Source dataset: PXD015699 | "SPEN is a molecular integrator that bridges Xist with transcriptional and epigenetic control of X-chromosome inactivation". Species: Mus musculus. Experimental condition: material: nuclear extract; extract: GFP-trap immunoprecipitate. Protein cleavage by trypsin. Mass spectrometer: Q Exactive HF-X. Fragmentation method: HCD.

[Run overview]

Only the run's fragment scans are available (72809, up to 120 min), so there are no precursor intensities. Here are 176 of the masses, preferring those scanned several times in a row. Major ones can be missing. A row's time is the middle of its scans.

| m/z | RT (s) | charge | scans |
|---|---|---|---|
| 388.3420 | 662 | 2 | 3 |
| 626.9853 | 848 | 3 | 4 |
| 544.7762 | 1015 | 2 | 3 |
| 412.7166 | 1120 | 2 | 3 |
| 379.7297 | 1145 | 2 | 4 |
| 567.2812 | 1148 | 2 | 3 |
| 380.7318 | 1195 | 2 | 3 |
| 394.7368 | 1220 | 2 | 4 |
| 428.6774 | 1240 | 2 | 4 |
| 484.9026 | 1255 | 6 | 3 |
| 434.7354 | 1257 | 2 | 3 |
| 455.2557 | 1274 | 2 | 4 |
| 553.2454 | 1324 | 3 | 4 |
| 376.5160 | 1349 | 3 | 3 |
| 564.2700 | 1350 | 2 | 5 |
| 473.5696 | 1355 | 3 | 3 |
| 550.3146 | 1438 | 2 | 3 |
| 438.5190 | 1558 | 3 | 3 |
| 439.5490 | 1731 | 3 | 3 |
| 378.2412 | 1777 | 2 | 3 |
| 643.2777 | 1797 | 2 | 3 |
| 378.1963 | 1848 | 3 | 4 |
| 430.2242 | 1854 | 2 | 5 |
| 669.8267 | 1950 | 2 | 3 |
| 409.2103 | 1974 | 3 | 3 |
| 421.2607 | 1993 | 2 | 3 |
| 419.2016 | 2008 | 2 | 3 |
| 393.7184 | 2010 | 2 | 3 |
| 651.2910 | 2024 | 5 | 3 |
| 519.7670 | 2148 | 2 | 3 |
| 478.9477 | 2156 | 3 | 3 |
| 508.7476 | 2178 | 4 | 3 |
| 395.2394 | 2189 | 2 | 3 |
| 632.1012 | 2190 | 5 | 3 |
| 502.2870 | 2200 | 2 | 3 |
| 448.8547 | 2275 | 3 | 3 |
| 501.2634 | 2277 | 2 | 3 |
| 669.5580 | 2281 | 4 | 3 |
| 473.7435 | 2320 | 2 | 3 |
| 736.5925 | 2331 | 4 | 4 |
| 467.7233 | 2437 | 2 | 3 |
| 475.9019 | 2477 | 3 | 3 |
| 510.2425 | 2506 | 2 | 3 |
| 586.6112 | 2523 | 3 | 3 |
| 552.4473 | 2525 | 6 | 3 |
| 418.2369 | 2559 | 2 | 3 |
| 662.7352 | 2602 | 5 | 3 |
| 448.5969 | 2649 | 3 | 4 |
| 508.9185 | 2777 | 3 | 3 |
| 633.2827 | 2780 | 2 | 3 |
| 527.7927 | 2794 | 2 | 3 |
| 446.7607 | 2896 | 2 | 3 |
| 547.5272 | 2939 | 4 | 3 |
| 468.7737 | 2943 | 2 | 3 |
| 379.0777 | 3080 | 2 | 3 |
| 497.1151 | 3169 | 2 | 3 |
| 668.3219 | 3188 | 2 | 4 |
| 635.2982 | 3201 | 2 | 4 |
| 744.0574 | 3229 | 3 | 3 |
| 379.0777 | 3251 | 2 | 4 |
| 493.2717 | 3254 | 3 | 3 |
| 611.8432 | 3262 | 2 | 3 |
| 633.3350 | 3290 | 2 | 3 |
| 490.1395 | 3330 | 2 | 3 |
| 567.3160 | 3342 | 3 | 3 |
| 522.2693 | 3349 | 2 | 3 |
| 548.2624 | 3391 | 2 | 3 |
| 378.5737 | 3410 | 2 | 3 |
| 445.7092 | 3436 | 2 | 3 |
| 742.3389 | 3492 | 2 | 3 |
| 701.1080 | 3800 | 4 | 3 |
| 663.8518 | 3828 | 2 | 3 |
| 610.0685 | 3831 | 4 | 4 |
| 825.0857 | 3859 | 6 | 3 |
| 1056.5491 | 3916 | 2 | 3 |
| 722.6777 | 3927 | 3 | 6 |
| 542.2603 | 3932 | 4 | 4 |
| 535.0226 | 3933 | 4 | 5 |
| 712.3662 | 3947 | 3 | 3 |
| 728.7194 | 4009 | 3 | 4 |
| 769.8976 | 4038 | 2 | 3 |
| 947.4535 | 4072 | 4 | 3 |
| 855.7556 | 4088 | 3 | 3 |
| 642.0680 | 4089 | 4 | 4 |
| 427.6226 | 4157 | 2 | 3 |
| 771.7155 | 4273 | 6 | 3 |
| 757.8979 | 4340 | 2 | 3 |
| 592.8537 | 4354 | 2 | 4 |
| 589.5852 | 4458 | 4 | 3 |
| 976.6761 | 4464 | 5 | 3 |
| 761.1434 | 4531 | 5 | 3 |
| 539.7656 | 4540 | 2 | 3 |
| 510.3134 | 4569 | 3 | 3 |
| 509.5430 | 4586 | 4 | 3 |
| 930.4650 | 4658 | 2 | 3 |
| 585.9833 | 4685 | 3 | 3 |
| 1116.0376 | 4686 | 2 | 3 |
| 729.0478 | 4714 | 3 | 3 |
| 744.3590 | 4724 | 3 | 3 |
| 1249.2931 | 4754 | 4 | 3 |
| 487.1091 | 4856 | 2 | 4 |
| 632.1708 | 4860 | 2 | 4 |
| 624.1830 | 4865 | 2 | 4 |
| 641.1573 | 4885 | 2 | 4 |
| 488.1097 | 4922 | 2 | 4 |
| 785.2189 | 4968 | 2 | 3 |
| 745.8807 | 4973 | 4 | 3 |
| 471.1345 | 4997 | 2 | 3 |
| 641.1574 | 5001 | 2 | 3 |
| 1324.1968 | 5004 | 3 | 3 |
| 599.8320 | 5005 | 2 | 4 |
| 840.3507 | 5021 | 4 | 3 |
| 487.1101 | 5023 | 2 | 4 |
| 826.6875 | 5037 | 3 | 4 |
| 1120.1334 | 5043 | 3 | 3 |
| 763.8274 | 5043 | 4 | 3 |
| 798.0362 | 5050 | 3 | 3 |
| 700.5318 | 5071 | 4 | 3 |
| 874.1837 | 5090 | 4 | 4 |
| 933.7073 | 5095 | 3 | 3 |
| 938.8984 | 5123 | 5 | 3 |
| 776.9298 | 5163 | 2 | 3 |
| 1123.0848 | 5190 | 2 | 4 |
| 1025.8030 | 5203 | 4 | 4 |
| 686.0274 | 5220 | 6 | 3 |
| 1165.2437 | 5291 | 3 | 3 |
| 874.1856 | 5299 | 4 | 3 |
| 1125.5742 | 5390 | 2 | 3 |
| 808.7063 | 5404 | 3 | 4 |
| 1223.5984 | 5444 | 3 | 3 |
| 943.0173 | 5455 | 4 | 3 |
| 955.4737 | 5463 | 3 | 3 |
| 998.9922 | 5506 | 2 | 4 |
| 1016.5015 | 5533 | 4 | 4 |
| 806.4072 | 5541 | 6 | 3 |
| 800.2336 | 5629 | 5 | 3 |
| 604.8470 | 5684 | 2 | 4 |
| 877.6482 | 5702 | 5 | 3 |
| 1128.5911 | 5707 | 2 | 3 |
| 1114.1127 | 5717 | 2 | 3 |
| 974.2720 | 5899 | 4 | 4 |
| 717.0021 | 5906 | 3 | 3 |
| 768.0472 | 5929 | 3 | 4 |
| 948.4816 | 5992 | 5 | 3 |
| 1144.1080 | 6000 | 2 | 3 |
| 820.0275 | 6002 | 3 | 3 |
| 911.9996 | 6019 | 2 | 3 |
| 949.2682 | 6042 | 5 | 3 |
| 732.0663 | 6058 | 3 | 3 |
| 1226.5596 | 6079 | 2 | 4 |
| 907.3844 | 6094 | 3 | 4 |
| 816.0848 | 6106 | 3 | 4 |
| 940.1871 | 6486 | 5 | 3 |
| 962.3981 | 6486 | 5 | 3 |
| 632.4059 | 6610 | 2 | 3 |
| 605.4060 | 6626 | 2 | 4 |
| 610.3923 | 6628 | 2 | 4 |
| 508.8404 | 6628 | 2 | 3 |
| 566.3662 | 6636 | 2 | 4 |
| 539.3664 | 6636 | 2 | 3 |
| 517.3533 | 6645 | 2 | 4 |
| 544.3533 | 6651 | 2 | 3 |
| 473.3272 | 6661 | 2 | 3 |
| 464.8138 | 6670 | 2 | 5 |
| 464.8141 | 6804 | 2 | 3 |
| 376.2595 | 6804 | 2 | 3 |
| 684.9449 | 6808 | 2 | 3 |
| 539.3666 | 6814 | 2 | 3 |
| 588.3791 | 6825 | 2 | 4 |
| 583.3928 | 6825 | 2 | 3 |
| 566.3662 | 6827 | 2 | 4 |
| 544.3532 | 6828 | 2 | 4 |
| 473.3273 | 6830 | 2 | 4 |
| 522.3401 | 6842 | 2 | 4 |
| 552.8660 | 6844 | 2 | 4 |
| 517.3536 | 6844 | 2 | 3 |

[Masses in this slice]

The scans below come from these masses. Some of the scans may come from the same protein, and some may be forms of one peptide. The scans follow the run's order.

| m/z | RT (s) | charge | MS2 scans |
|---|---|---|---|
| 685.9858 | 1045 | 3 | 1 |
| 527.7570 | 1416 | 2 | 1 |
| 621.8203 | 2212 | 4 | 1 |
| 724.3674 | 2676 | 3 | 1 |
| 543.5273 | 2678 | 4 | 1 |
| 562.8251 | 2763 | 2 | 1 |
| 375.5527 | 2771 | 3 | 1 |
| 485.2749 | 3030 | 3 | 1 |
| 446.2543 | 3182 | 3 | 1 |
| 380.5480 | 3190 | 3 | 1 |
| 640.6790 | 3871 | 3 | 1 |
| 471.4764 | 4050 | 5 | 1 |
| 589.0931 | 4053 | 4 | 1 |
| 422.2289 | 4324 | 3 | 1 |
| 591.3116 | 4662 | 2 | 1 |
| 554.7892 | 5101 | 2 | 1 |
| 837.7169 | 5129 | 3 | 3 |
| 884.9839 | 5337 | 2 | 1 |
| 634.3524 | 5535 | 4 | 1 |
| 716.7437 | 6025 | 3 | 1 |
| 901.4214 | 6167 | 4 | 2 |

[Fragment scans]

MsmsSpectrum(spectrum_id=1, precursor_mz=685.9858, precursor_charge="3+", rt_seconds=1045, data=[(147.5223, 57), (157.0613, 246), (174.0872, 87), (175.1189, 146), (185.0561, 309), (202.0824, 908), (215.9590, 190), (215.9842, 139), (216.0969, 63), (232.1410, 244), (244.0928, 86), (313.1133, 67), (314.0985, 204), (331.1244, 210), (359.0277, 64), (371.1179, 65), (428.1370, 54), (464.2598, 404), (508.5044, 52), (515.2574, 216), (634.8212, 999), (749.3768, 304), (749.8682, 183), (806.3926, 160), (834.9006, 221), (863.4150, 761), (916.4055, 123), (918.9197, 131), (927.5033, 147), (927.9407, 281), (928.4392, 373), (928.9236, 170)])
Fragment annotation: 174.0872 is a2; 175.1189 is y1; 185.0561 is b2-17; 202.0824 is b2; 216.0969 is internal-NT; 232.1410 is y2; 244.0928 is internal-NE; 313.1133 is b3-18; 314.0985 is b3-17; 331.1244 is b3; 371.1179 is b4-17; 428.1370 is b5-17; 464.2598 is y8^2; 515.2574 is y5; 634.8212 is y11^2; 749.3768 is y13^2; 806.3926 is y14^2; 834.9006 is y15^2; 863.4150 is y16^2; 927.5033 is y8; 927.9407 is y17^2; 928.4392 is y17^2 13C
Top candidate: SNEGGNTQPEDQRKPGEGR 99%
From: E3 ubiquitin-protein ligase RNF213 (Rnf213, E9Q555)

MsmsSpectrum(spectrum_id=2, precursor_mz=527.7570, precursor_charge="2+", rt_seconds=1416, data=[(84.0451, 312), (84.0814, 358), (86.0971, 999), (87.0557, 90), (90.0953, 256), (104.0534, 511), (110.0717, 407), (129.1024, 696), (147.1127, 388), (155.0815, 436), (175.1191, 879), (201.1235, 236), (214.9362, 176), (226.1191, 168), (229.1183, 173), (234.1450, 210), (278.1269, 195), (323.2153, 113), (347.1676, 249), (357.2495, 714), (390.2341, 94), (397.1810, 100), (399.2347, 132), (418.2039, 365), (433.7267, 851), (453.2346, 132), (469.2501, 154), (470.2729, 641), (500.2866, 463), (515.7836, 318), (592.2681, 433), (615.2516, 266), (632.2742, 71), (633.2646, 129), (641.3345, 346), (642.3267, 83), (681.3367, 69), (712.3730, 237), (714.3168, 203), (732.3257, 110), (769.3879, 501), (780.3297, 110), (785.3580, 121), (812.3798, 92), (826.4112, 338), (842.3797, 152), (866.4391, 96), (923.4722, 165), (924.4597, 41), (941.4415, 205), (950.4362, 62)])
Fragment annotation: 84.0451 is imm. E-18; 104.0534 is imm. M; 226.1191 is internal-PGA; 433.7267 is y10^2; 453.2346 is y11-18^2; 469.2501 is y5; 641.3345 is y7; 712.3730 is y8; 769.3879 is y9; 866.4391 is y10; 923.4722 is y11
Top candidate: MGPGATAGGAEK(+8) 99%
From: Ras-related protein Rab-1A (Rab1a, P62821)

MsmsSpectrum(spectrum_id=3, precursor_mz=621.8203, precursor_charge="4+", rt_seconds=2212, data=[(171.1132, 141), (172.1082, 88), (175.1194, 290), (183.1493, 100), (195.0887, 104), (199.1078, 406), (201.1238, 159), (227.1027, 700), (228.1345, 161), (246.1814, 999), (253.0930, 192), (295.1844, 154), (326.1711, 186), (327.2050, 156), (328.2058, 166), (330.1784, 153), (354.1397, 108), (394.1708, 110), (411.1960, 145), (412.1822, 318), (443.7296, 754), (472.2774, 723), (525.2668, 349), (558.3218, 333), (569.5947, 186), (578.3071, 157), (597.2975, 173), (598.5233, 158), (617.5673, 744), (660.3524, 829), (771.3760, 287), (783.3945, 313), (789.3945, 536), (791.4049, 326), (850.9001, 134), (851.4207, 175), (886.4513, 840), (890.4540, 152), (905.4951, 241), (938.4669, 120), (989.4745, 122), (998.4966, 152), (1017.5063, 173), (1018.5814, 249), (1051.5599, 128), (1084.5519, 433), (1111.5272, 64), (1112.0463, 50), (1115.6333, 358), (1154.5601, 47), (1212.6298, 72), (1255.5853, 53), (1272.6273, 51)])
Fragment annotation: 171.1132 is internal-PT-28; 199.1078 is internal-PT; 227.1027 is internal-PE; 246.1814 is y2; 253.0930 is internal-DH; 326.1711 is internal-PEV; 327.2050 is internal-TKP; 354.1397 is internal-DHT; 411.1960 is b4-18; 412.1822 is b4-17; 443.7296 is y8^2; 472.2774 is y4; 525.2668 is b5-17; 617.5673 is precursor-17^4; 660.3524 is y6; 783.3945 is y14^2; 789.3945 is y7; 791.4049 is b14-17^2; 886.4513 is y8; 890.4540 is y16^2; 998.4966 is b18-17^2; 1084.5519 is y10; 1111.5272 is b20-17^2; 1154.5601 is b10-17; 1255.5853 is b11-17; 1272.6273 is b11
Top candidate: QGKDIYTIDHTKPTPESTPEVK 90%
From: Lysine-specific demethylase 4C (Kdm4c, Q8VCD7)

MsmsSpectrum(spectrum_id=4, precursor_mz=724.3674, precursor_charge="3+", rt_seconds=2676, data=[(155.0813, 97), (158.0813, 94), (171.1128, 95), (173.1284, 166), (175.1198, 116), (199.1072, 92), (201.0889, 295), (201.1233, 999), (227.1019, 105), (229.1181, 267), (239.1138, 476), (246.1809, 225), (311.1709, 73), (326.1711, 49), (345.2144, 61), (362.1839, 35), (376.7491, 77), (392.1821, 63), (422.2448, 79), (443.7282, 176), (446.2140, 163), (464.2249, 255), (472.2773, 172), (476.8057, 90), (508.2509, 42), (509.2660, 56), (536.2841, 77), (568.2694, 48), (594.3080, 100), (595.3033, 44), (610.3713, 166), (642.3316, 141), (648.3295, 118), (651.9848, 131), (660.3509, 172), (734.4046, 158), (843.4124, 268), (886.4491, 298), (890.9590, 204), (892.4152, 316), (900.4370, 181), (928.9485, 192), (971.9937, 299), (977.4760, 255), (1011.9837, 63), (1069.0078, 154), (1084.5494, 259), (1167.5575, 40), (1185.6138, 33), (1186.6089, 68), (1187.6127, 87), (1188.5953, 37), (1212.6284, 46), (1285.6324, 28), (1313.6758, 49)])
Relative to scan 3, the neutral mass is about 313.17 Da lighter. Recurring here: that scan's y2, y4, y6, y8, y8^2 and y10.
Fragment annotation: 201.1233 is a2; 229.1181 is b2; 246.1809 is y2; 326.1711 is internal-PEV; 392.1821 is b3; 443.7282 is y8^2; 472.2773 is y4; 648.3295 is y17^3; 660.3509 is y6; 886.4491 is y8; 971.9937 is y17^2; 1084.5494 is y10; 1167.5575 is b10-17; 1212.6284 is y11; 1285.6324 is b11; 1313.6758 is y12
Top candidate: DIYTIDHTKPTPESTPEVK 99%
From: Lysine-specific demethylase 4C (Kdm4c, Q8VCD7)

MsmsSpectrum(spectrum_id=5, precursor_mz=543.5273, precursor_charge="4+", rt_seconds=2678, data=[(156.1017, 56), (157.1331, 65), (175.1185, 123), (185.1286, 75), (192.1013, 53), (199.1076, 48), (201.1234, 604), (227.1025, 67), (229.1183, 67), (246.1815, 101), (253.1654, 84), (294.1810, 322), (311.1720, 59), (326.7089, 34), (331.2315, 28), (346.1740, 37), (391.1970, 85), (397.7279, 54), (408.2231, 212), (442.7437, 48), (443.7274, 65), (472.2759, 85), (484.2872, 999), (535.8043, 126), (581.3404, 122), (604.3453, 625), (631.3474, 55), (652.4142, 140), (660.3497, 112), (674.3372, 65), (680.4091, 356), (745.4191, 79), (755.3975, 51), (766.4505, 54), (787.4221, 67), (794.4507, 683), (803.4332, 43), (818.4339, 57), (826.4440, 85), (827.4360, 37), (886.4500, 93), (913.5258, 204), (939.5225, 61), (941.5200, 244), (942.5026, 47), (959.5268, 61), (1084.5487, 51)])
The same neutral mass as scan 4, at another charge and at about the same time. Recurring here: that scan's b2, y2, y4, y6, y8, y8^2 and y10.
Fragment annotation: 201.1234 is a2; 229.1183 is b2; 246.1815 is y2; 443.7274 is y8^2; 472.2759 is y4; 660.3497 is y6; 886.4500 is y8; 1084.5487 is y10
Top candidate: DIYTIDHTKPTPESTPEVK 90%
From: Lysine-specific demethylase 4C (Kdm4c, Q8VCD7)
Probable co-eluting peptide: LRVDPVNFK (2+), giving 294.1810 is y2; 408.2231 is y3; 484.2872 is b4; 581.3404 is b5; 604.3453 is y5; 680.4091 is b6; 794.4507 is b7; 818.4339 is y7; 941.5200 is b8

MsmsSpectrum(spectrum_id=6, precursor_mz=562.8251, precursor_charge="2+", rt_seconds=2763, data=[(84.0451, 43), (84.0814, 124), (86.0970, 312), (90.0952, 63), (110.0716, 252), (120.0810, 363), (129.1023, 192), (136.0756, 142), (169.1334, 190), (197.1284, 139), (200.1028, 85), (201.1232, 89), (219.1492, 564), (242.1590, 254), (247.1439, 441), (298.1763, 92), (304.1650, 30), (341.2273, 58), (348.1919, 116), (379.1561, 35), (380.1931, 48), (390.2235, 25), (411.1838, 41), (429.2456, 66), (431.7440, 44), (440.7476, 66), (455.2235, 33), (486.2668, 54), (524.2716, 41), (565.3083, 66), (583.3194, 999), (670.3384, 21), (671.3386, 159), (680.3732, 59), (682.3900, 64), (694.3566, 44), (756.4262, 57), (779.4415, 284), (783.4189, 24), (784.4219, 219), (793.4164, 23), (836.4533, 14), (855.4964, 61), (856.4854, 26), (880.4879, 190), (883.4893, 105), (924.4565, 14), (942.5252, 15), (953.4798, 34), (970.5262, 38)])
Fragment annotation: 84.0451 is imm. E-18; 86.0970 is imm. L/I; 120.0810 is imm. F; 219.1492 is y4-17^2; 242.1590 is y2; 341.2273 is y3; 411.1838 is b3; 524.2716 is b4; 671.3386 is b5; 756.4262 is a6; 784.4219 is b6; 855.4964 is a7; 883.4893 is b7; 942.5252 is a8; 970.5262 is b8
Top candidate: R(+10)EDLFIVSK(+8) 99%
From: Aldo-keto reductase family 1 member B7 (Akr1b7, P21300) (or a close relative)

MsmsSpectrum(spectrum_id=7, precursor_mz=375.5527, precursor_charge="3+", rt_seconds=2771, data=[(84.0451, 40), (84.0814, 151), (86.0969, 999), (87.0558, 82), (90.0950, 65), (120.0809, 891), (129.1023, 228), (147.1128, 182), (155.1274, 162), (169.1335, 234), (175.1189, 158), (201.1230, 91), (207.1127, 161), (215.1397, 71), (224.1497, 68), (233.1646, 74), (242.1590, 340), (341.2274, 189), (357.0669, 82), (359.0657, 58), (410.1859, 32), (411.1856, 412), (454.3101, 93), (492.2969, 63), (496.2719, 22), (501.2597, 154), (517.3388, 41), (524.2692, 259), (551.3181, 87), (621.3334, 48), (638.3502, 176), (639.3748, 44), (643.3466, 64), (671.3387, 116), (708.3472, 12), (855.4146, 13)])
The same neutral mass as scan 6, at another charge and at about the same time. The peaks in common include that scan's b3, b4, b5, y2 and y3.
Fragment annotation: 84.0451 is imm. E-18; 86.0969 is imm. L/I; 120.0809 is imm. F; 155.1274 is y1; 224.1497 is y2-18; 242.1590 is y2; 341.2274 is y3; 411.1856 is b3; 454.3101 is y4; 496.2719 is a4; 524.2692 is b4; 643.3466 is a5; 671.3387 is b5
Top candidate: R(+10)EDLFIVSK(+8) 99%
From: Aldo-keto reductase family 1 member B7 (Akr1b7, P21300) (or a close relative)

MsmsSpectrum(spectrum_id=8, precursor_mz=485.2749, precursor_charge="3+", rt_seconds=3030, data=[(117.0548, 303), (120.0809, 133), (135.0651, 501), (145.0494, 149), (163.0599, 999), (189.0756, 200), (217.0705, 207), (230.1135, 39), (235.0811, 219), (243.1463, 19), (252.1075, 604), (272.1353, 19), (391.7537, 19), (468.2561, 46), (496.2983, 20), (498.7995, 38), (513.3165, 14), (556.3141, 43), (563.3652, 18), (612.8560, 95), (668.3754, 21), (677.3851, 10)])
Fragment annotation: 230.1135 is b2; 391.7537 is y6^2; 498.7995 is y8^2; 513.3165 is y4; 556.3141 is y9^2; 612.8560 is y10^2; 668.3754 is y11-17^2
Top candidate: TQIDVDRIPLQR 90%
From: Lysine-specific demethylase 4C (Kdm4c, Q8VCD7)

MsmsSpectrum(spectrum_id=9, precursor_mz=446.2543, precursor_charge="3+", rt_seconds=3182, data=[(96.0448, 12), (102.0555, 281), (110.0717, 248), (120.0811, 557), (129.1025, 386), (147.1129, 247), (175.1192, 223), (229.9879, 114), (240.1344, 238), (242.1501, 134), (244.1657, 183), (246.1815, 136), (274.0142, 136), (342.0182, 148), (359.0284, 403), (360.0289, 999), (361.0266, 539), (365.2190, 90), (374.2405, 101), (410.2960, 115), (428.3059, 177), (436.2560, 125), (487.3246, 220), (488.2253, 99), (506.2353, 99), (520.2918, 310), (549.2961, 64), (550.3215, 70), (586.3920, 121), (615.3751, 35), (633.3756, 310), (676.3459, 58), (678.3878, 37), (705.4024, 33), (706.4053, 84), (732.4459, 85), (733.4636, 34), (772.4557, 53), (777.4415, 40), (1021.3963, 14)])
Fragment annotation: 102.0555 is imm. E; 129.1025 is y1-18; 147.1129 is y1; 244.1657 is y4^2; 246.1815 is y2; 365.2190 is b4; 374.2405 is y3; 436.2560 is b5; 487.3246 is y4; 586.3920 is y5; 772.4557 is y7
Top candidate: LGPPAEGEVIQVK 99%
From: Lysine-specific demethylase 4C (Kdm4c, Q8VCD7)

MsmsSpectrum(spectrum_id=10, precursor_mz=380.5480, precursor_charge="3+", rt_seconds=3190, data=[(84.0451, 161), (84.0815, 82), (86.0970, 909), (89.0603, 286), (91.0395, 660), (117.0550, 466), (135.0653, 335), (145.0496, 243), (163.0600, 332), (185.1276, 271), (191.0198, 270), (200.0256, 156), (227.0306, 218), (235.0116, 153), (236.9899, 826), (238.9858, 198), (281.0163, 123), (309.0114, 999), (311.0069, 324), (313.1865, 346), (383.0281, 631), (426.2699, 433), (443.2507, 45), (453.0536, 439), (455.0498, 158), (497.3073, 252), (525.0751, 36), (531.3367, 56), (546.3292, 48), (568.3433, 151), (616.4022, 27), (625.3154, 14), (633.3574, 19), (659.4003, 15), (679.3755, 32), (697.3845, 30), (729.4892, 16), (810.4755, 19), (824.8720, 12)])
Fragment annotation: 84.0451 is imm. E-18; 86.0970 is imm. L/I; 185.1276 is y1; 313.1865 is y2; 426.2699 is y3; 443.2507 is b4; 497.3073 is y4; 568.3433 is y5; 625.3154 is b6-18; 679.3755 is y6-18; 697.3845 is y6; 810.4755 is y7
Top candidate: LSELEAALQR(+10) 99%

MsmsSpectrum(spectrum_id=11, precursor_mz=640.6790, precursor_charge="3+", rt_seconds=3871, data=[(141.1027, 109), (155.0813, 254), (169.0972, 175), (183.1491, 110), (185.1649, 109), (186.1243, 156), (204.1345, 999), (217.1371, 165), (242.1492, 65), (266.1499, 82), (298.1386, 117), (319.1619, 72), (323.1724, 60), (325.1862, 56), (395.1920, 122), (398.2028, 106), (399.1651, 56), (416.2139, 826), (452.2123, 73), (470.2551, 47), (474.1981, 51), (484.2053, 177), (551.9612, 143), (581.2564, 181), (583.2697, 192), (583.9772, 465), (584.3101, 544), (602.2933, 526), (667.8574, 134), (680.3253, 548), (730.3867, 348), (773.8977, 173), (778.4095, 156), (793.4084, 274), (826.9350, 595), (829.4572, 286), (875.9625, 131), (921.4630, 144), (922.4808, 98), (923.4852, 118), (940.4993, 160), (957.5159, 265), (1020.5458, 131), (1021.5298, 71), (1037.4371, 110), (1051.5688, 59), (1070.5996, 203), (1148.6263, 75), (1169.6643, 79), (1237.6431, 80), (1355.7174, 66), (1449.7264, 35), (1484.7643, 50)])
Compared with scan 9, this peptide measures about 583.27 Da heavier. Moved by the same mass: scan 9's y1 to 730.3867 (y6 here), y2 to 829.4572 (y7 here), y3 to 957.5159 (y8 here), y4 to 1070.5996 (y9 here), y5 to 1169.6643 (y10 here).
Fragment annotation: 141.1027 is internal-PA-28; 155.0813 is internal-GP; 169.0972 is internal-PA; 186.1243 is y2-18; 204.1345 is y2; 242.1492 is internal-IQ; 266.1499 is internal-PPA; 298.1386 is internal-PAE; 319.1619 is y3; 323.1724 is internal-GPPA; 395.1920 is internal-PPAE; 398.2028 is y4-18; 399.1651 is internal-WPD; 416.2139 is y4; 452.2123 is internal-PPAEG; 470.2551 is y8-18^2; 484.2053 is internal-PAEGE; 581.2564 is internal-PPAEGE; 583.2697 is internal-PAEGEV; 583.9772 is y16^3; 584.3101 is y16^3 13C; 602.2933 is y5; 730.3867 is y6; 778.4095 is y14^2; 826.9350 is y15^2; 829.4572 is y7; 957.5159 is y8; 1070.5996 is y9; 1169.6643 is y10; 1484.7643 is y13
Top candidate: LGPPAEGEVIQVKWPDGK 99%
From: Lysine-specific demethylase 4C (Kdm4c, Q8VCD7)

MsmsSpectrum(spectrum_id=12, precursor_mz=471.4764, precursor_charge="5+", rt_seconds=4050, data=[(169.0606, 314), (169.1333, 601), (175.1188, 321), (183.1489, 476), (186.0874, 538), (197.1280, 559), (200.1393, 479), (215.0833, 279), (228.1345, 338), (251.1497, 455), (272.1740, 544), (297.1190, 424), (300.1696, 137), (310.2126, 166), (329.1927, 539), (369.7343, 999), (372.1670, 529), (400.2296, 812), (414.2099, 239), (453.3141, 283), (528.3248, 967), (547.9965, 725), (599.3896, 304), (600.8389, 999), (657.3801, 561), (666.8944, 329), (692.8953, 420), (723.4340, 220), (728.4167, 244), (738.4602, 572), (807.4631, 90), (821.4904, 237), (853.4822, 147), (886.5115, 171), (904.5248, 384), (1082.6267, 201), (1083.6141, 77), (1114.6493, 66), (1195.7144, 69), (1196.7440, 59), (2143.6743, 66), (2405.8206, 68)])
Fragment annotation: 169.0606 is b2-17; 169.1333 is internal-PV-28; 175.1188 is y1; 186.0874 is b2; 197.1280 is internal-PV; 200.1393 is internal-KA; 228.1345 is internal-IN; 251.1497 is internal-LH; 272.1740 is internal-WI-28; 300.1696 is internal-WI; 310.2126 is internal-LPV; 329.1927 is y3; 369.7343 is y7^2; 372.1670 is b3; 400.2296 is y4; 414.2099 is internal-WIN; 528.3248 is y5; 547.9965 is y15^3; 666.8944 is y12^2; 723.4340 is y13^2; 738.4602 is y7; 821.4904 is y15^2; 853.4822 is y8; 1082.6267 is y10; 1195.7144 is y11
Top candidate: GQWINLPVLHLTKDPLKAPGR 99%
From: Aladin (Aaas, P58742)

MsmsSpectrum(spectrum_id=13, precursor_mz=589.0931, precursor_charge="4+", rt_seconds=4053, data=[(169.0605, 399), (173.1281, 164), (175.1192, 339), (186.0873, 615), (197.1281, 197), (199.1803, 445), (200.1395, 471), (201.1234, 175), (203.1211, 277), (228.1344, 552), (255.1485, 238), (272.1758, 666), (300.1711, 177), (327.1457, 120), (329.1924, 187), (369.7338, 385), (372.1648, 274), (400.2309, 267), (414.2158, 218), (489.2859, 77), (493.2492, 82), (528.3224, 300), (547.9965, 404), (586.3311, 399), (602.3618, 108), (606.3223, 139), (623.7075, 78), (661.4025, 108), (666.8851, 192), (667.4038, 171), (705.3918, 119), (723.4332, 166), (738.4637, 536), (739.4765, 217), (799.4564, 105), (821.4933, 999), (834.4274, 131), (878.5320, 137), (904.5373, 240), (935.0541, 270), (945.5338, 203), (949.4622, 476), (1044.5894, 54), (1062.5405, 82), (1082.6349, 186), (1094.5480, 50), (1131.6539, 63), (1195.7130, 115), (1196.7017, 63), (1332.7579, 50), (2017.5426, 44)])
The same neutral mass as scan 12, in a different charge state and at about the same time. The peaks in common include scan 12's y7, y7^2, y10, y11, y12^2, y13^2, y15^2 and y15^3.
Fragment annotation: 169.0605 is b2-17; 175.1192 is y1; 186.0873 is b2; 197.1281 is internal-PV; 200.1395 is internal-KA; 228.1344 is internal-IN; 272.1758 is internal-WI-28; 300.1711 is internal-WI; 329.1924 is y3; 369.7338 is y7^2; 372.1648 is b3; 400.2309 is y4; 414.2158 is internal-WIN; 528.3224 is y5; 547.9965 is y15^3; 623.7075 is y17^3; 661.4025 is y18^3; 666.8851 is y12^2; 723.4332 is y13^2; 738.4637 is y7; 799.4564 is b14-18^2; 821.4933 is y15^2; 935.0541 is y17^2; 1082.6349 is y10; 1195.7130 is y11; 1332.7579 is y12
Top candidate: GQWINLPVLHLTKDPLKAPGR 99%
From: Aladin (Aaas, P58742)

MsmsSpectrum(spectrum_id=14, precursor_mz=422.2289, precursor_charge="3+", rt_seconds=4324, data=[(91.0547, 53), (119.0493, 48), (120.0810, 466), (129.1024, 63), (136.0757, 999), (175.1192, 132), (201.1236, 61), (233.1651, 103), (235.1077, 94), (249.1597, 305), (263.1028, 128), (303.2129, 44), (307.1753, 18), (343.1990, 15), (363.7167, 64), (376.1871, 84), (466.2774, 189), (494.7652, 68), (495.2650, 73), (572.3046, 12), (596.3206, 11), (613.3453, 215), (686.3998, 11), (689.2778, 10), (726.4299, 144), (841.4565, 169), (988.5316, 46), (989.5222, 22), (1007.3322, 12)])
Fragment annotation: 120.0810 is imm. F; 136.0757 is imm. Y; 175.1192 is y1; 235.1077 is internal-FD-28; 249.1597 is a2; 263.1028 is internal-FD; 303.2129 is y2; 307.1753 is y4^2; 363.7167 is y5^2; 376.1871 is internal-IFD; 466.2774 is y3; 494.7652 is y7^2; 495.2650 is y7^2 13C; 596.3206 is y4-17; 613.3453 is y4; 726.4299 is y5; 841.4565 is y6; 988.5316 is y7
Top candidate: YIFDLFYKR 99%
From: Protein BUD31 homolog (Bud31, Q6PGH1)

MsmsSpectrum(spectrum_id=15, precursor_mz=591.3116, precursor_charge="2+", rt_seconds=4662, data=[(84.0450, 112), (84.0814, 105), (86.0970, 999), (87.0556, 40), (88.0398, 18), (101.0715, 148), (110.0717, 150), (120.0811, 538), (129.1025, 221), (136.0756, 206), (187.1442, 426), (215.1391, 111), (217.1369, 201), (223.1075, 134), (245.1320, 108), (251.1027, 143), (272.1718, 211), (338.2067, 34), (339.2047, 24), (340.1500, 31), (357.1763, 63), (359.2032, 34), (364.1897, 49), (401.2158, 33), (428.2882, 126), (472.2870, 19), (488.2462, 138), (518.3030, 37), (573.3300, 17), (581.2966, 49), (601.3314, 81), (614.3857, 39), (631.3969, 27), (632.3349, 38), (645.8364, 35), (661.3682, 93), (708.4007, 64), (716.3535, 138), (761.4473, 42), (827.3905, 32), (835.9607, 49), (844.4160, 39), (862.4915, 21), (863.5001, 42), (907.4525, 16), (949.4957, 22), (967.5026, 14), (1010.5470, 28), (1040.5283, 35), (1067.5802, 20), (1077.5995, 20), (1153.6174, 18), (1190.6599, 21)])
Fragment annotation: 84.0450 is a1; 86.0970 is imm. L/I; 88.0398 is imm. D; 101.0715 is imm. Q; 272.1718 is y2; 338.2067 is b3; 357.1763 is internal-LQD; 401.2158 is y3; 488.2462 is y4; 581.2966 is b5; 601.3314 is y5; 716.3535 is y6; 827.3905 is y7-17; 844.4160 is y7
Top candidate: (pyro)-QLLQDISEPR 99%
From: E3 ubiquitin-protein ligase RNF213 (Rnf213, E9Q555)

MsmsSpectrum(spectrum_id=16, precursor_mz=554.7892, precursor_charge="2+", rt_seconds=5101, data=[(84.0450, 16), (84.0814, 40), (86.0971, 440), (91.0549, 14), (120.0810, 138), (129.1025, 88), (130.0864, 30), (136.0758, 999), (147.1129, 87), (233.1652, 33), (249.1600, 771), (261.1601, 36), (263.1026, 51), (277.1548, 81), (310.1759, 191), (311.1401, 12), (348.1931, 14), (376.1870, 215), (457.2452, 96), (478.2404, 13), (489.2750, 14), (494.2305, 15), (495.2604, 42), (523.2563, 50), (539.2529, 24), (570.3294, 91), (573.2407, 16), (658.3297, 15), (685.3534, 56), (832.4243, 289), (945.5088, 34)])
Relative to scan 14, the neutral mass is about 156.10 Da lighter. Moved by the same mass: that scan's y2 to 147.1129 (y1 here), y3 to 310.1759 (y2 here), y4 to 457.2452 (y3 here), y5 to 570.3294 (y4 here), y6 to 685.3534 (y5 here).
Fragment annotation: 84.0814 is imm. K-17; 86.0971 is imm. L/I; 120.0810 is imm. F; 129.1025 is y1-18; 130.0864 is y1-17; 136.0758 is imm. Y; 147.1129 is y1; 233.1652 is internal-IF-28; 249.1600 is a2; 261.1601 is internal-IF; 263.1026 is internal-FD; 277.1548 is b2; 310.1759 is y2; 311.1401 is internal-FY; 376.1870 is internal-IFD; 457.2452 is y3; 489.2750 is internal-IFDL; 523.2563 is internal-FDLF; 539.2529 is b4; 570.3294 is y4; 685.3534 is y5; 832.4243 is y6; 945.5088 is y7
Top candidate: YIFDLFYK 99%
From: Protein BUD31 homolog (Bud31, Q6PGH1)

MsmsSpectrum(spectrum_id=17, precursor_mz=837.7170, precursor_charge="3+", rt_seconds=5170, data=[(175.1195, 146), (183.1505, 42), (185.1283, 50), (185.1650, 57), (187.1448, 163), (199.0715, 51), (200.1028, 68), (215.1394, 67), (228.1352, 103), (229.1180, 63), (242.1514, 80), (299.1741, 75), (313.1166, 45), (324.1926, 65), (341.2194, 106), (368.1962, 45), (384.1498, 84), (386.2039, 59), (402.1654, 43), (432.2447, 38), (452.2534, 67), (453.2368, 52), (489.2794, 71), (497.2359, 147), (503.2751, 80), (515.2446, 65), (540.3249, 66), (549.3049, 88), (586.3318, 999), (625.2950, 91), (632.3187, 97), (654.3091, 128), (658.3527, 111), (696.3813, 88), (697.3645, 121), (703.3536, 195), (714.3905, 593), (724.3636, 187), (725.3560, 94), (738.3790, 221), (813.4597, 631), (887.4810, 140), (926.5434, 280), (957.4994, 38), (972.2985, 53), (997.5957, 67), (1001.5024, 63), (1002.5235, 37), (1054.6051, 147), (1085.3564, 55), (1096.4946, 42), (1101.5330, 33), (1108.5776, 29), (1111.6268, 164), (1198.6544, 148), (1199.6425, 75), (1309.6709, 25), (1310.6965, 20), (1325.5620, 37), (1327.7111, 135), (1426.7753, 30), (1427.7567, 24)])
Fragment annotation: none made
Top candidate: unassigned

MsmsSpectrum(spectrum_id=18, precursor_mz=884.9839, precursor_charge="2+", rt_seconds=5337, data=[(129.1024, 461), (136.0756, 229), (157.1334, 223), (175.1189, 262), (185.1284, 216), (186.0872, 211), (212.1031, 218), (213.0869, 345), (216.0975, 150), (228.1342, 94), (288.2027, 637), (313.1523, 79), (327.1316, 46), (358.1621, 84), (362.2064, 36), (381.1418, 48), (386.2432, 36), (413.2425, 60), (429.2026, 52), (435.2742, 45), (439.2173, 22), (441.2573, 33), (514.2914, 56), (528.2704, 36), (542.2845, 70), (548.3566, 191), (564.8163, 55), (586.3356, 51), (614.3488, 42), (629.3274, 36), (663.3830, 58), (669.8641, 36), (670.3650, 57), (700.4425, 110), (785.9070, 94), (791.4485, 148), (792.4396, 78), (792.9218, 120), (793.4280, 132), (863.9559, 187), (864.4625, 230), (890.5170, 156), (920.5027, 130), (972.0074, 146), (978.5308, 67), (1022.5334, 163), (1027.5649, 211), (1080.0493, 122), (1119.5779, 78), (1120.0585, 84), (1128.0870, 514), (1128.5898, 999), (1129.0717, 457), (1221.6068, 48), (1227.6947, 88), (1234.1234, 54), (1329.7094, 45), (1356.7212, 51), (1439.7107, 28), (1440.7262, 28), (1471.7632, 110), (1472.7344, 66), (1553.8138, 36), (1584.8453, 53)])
Fragment annotation: 157.1334 is a2; 175.1189 is y1; 185.1284 is b2; 288.2027 is y2; 358.1621 is internal-LDE; 413.2425 is b4; 435.2742 is y3; 514.2914 is y8^2; 542.2845 is b5; 548.3566 is y4; 564.8163 is y9^2; 614.3488 is y10^2; 663.3830 is y5; 669.8641 is y11-18^2; 670.3650 is y11-17^2; 791.4485 is y6; 792.9218 is y13^2; 793.4280 is y13^2 13C; 890.5170 is y7; 978.5308 is b9; 1027.5649 is y8; 1221.6068 is b11; 1227.6947 is y10; 1356.7212 is y11; 1471.7632 is y12; 1584.8453 is y13
Top candidate: AILDEVTHVQDLFLR 99%
From: E3 ubiquitin-protein ligase RNF213 (Rnf213, E9Q555)

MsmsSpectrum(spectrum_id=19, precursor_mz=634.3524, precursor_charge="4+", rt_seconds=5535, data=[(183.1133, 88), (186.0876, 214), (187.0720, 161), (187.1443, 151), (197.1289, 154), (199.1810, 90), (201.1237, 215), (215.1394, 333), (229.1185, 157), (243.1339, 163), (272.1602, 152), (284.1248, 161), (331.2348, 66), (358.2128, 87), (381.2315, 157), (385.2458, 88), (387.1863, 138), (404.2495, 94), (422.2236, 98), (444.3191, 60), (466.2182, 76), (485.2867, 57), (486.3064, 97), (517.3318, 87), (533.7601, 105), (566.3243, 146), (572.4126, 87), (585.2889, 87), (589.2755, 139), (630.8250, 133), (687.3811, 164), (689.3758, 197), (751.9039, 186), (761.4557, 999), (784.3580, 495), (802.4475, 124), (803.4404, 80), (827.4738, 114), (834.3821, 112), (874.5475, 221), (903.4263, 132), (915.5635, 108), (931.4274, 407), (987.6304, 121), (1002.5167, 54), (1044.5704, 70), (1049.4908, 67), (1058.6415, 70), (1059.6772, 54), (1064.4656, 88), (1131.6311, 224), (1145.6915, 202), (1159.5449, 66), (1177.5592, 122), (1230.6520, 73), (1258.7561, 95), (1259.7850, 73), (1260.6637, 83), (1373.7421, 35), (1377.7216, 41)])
Fragment annotation: 187.1443 is a2; 197.1289 is b2-18; 215.1394 is b2; 272.1602 is internal-LSA; 358.2128 is internal-LPF; 381.2315 is y6^2; 385.2458 is internal-LSAL; 404.2495 is y3; 486.3064 is internal-PFLK; 517.3318 is y4; 589.2755 is b10^2; 761.4557 is y6; 874.5475 is y7; 987.6304 is y8; 1049.4908 is b9; 1058.6415 is y9; 1145.6915 is y10; 1159.5449 is b10-18; 1177.5592 is b10; 1258.7561 is y11
Top candidate: LTEPHLDENQVLSALLPFLKEK 99%
From: E3 ubiquitin-protein ligase RNF213 (Rnf213, E9Q555)

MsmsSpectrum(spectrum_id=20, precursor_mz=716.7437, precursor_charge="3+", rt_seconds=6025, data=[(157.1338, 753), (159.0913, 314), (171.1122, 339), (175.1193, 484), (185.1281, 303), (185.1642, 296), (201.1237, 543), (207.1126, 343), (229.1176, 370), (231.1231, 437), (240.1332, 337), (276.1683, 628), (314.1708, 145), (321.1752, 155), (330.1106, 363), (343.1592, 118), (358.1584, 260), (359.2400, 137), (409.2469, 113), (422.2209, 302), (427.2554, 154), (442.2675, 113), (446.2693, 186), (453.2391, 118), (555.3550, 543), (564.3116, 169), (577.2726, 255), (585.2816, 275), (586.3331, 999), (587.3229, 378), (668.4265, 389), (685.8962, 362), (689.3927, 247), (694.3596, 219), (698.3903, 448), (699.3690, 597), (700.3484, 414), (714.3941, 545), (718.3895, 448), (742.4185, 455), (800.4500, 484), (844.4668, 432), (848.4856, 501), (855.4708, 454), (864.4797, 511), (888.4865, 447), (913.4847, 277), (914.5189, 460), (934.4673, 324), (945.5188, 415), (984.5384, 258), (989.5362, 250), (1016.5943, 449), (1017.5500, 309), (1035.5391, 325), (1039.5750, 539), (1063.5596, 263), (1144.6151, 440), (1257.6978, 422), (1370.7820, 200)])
Fragment annotation: none made
Top candidate: unassigned

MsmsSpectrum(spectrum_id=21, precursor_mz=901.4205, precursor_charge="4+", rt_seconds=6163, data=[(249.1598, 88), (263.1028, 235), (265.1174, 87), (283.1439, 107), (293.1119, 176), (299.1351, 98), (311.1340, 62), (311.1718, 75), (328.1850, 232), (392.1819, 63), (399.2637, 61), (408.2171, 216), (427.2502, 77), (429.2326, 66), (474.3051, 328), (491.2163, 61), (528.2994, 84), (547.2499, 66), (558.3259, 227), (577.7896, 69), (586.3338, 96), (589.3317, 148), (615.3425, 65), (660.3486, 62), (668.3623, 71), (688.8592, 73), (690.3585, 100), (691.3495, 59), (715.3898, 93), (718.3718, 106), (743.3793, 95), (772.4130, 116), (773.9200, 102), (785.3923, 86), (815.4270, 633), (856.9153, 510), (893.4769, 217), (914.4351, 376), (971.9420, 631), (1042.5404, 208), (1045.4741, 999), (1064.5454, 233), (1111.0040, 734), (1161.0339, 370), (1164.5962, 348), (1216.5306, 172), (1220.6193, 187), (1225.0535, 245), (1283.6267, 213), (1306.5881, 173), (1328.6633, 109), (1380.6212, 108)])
Fragment annotation: 263.1028 is internal-FD; 265.1174 is internal-YE-28; 293.1119 is internal-YE; 328.1850 is b3; 392.1819 is internal-YEV; 399.2637 is a4; 408.2171 is y7^2; 427.2502 is b4; 429.2326 is internal-IDVT; 474.3051 is y4; 528.2994 is b5; 589.3317 is y5; 615.3425 is b6; 718.3718 is y6; 743.3793 is b7; 815.4270 is y7; 856.9153 is y15^2; 914.4351 is y16^2; 971.9420 is y17^2; 1045.4741 is y18^2; 1111.0040 is y19^2; 1216.5306 is y21-17^2; 1225.0535 is y21^2; 1283.6267 is b11; 1306.5881 is y22^2
Top candidate: VIDVTSQTFYEVMFDDGSFSRDTFPEDIVSR 99%
From: Lysine-specific demethylase 4C (Kdm4c, Q8VCD7)

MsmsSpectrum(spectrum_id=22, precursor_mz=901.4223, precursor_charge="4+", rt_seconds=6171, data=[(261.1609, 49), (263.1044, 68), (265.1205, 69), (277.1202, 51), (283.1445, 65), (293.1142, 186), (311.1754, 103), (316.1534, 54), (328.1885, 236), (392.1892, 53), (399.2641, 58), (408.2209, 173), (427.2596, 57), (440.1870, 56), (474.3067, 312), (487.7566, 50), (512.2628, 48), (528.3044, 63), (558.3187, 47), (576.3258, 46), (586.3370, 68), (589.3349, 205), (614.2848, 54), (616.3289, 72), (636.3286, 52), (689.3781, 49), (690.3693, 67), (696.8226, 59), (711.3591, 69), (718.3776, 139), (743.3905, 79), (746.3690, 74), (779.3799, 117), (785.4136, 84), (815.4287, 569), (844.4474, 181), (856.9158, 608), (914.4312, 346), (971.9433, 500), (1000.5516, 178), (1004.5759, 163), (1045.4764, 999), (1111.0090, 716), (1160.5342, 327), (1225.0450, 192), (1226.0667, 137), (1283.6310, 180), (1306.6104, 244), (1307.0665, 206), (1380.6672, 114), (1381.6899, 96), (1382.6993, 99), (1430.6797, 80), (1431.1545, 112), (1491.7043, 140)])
Same precursor as scan 21 and at about the same time. The peaks in common include that scan's y7^2, y15^2, y16^2, y17^2, y18^2, y19^2, y21^2 and y22^2.
Fragment annotation: 263.1044 is internal-FD; 265.1205 is internal-YE-28; 293.1142 is internal-YE; 316.1534 is internal-DVT; 328.1885 is b3; 399.2641 is a4; 408.2209 is y7^2; 427.2596 is b4; 440.1870 is internal-FYE; 474.3067 is y4; 528.3044 is b5; 589.3349 is y5; 711.3591 is y12^2; 718.3776 is y6; 743.3905 is b7; 815.4287 is y7; 844.4474 is b8; 856.9158 is y15^2; 914.4312 is y16^2; 971.9433 is y17^2; 1045.4764 is y18^2; 1111.0090 is y19^2; 1160.5342 is y20^2; 1225.0450 is y21^2; 1283.6310 is b11; 1306.6104 is y22^2; 1382.6993 is b12
Top candidate: VIDVTSQTFYEVMFDDGSFSRDTFPEDIVSR 99%
From: Lysine-specific demethylase 4C (Kdm4c, Q8VCD7)

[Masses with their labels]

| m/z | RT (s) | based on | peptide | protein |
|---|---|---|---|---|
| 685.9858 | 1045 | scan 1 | SNEGGNTQPEDQRKPGEGR | Rnf213 |
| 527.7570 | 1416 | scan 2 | MGPGATAGGAEK(+8) | Rab1a |
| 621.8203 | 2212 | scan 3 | QGKDIYTIDHTKPTPESTPEVK | Kdm4c |
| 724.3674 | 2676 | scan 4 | DIYTIDHTKPTPESTPEVK | Kdm4c |
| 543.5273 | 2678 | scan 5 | DIYTIDHTKPTPESTPEVK | Kdm4c |
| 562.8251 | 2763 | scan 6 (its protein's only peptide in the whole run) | R(+10)EDLFIVSK(+8) | Akr1b7 (or a close relative) (rests on one peptide) |
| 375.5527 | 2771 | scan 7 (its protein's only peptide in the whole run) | R(+10)EDLFIVSK(+8) | Akr1b7 (or a close relative) (rests on one peptide) |
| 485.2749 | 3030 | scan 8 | TQIDVDRIPLQR | Kdm4c |
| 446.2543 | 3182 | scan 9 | LGPPAEGEVIQVK | Kdm4c |
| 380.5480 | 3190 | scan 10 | LSELEAALQR(+10) | - |
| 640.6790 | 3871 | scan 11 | LGPPAEGEVIQVKWPDGK | Kdm4c |
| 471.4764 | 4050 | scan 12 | GQWINLPVLHLTKDPLKAPGR | Aaas |
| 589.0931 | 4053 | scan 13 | GQWINLPVLHLTKDPLKAPGR | Aaas |
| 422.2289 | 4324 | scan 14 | YIFDLFYKR | Bud31 |
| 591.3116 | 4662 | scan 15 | (pyro)-QLLQDISEPR | Rnf213 |
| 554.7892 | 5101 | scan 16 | YIFDLFYK | Bud31 |
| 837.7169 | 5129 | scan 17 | unknown | - |
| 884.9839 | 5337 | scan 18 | AILDEVTHVQDLFLR | Rnf213 |
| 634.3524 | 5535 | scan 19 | LTEPHLDENQVLSALLPFLKEK | Rnf213 |
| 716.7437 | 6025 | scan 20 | unknown | - |
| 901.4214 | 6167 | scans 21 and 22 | VIDVTSQTFYEVMFDDGSFSRDTFPEDIVSR | Kdm4c |

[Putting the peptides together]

- Scans 1, 15, 18 and 19: 4 peptides of E3 ubiquitin-protein ligase RNF213 (Rnf213, E9Q555). These scans cover residues 298-316, 1368-1377, 1987-2008 and 2681-2695 of its 5148 residues.
- Scans 3, 4, 5, 8, 9, 11, 21 and 22: 6 peptides of Lysine-specific demethylase 4C (Kdm4c, Q8VCD7). These scans cover residues 336-357, 792-803, 897-927 and 932-949 of its 1054 residues.
- Scans 14 and 16: 2 peptides of Protein BUD31 homolog (Bud31, Q6PGH1). These scans cover residues 59-67 of its 144 residues.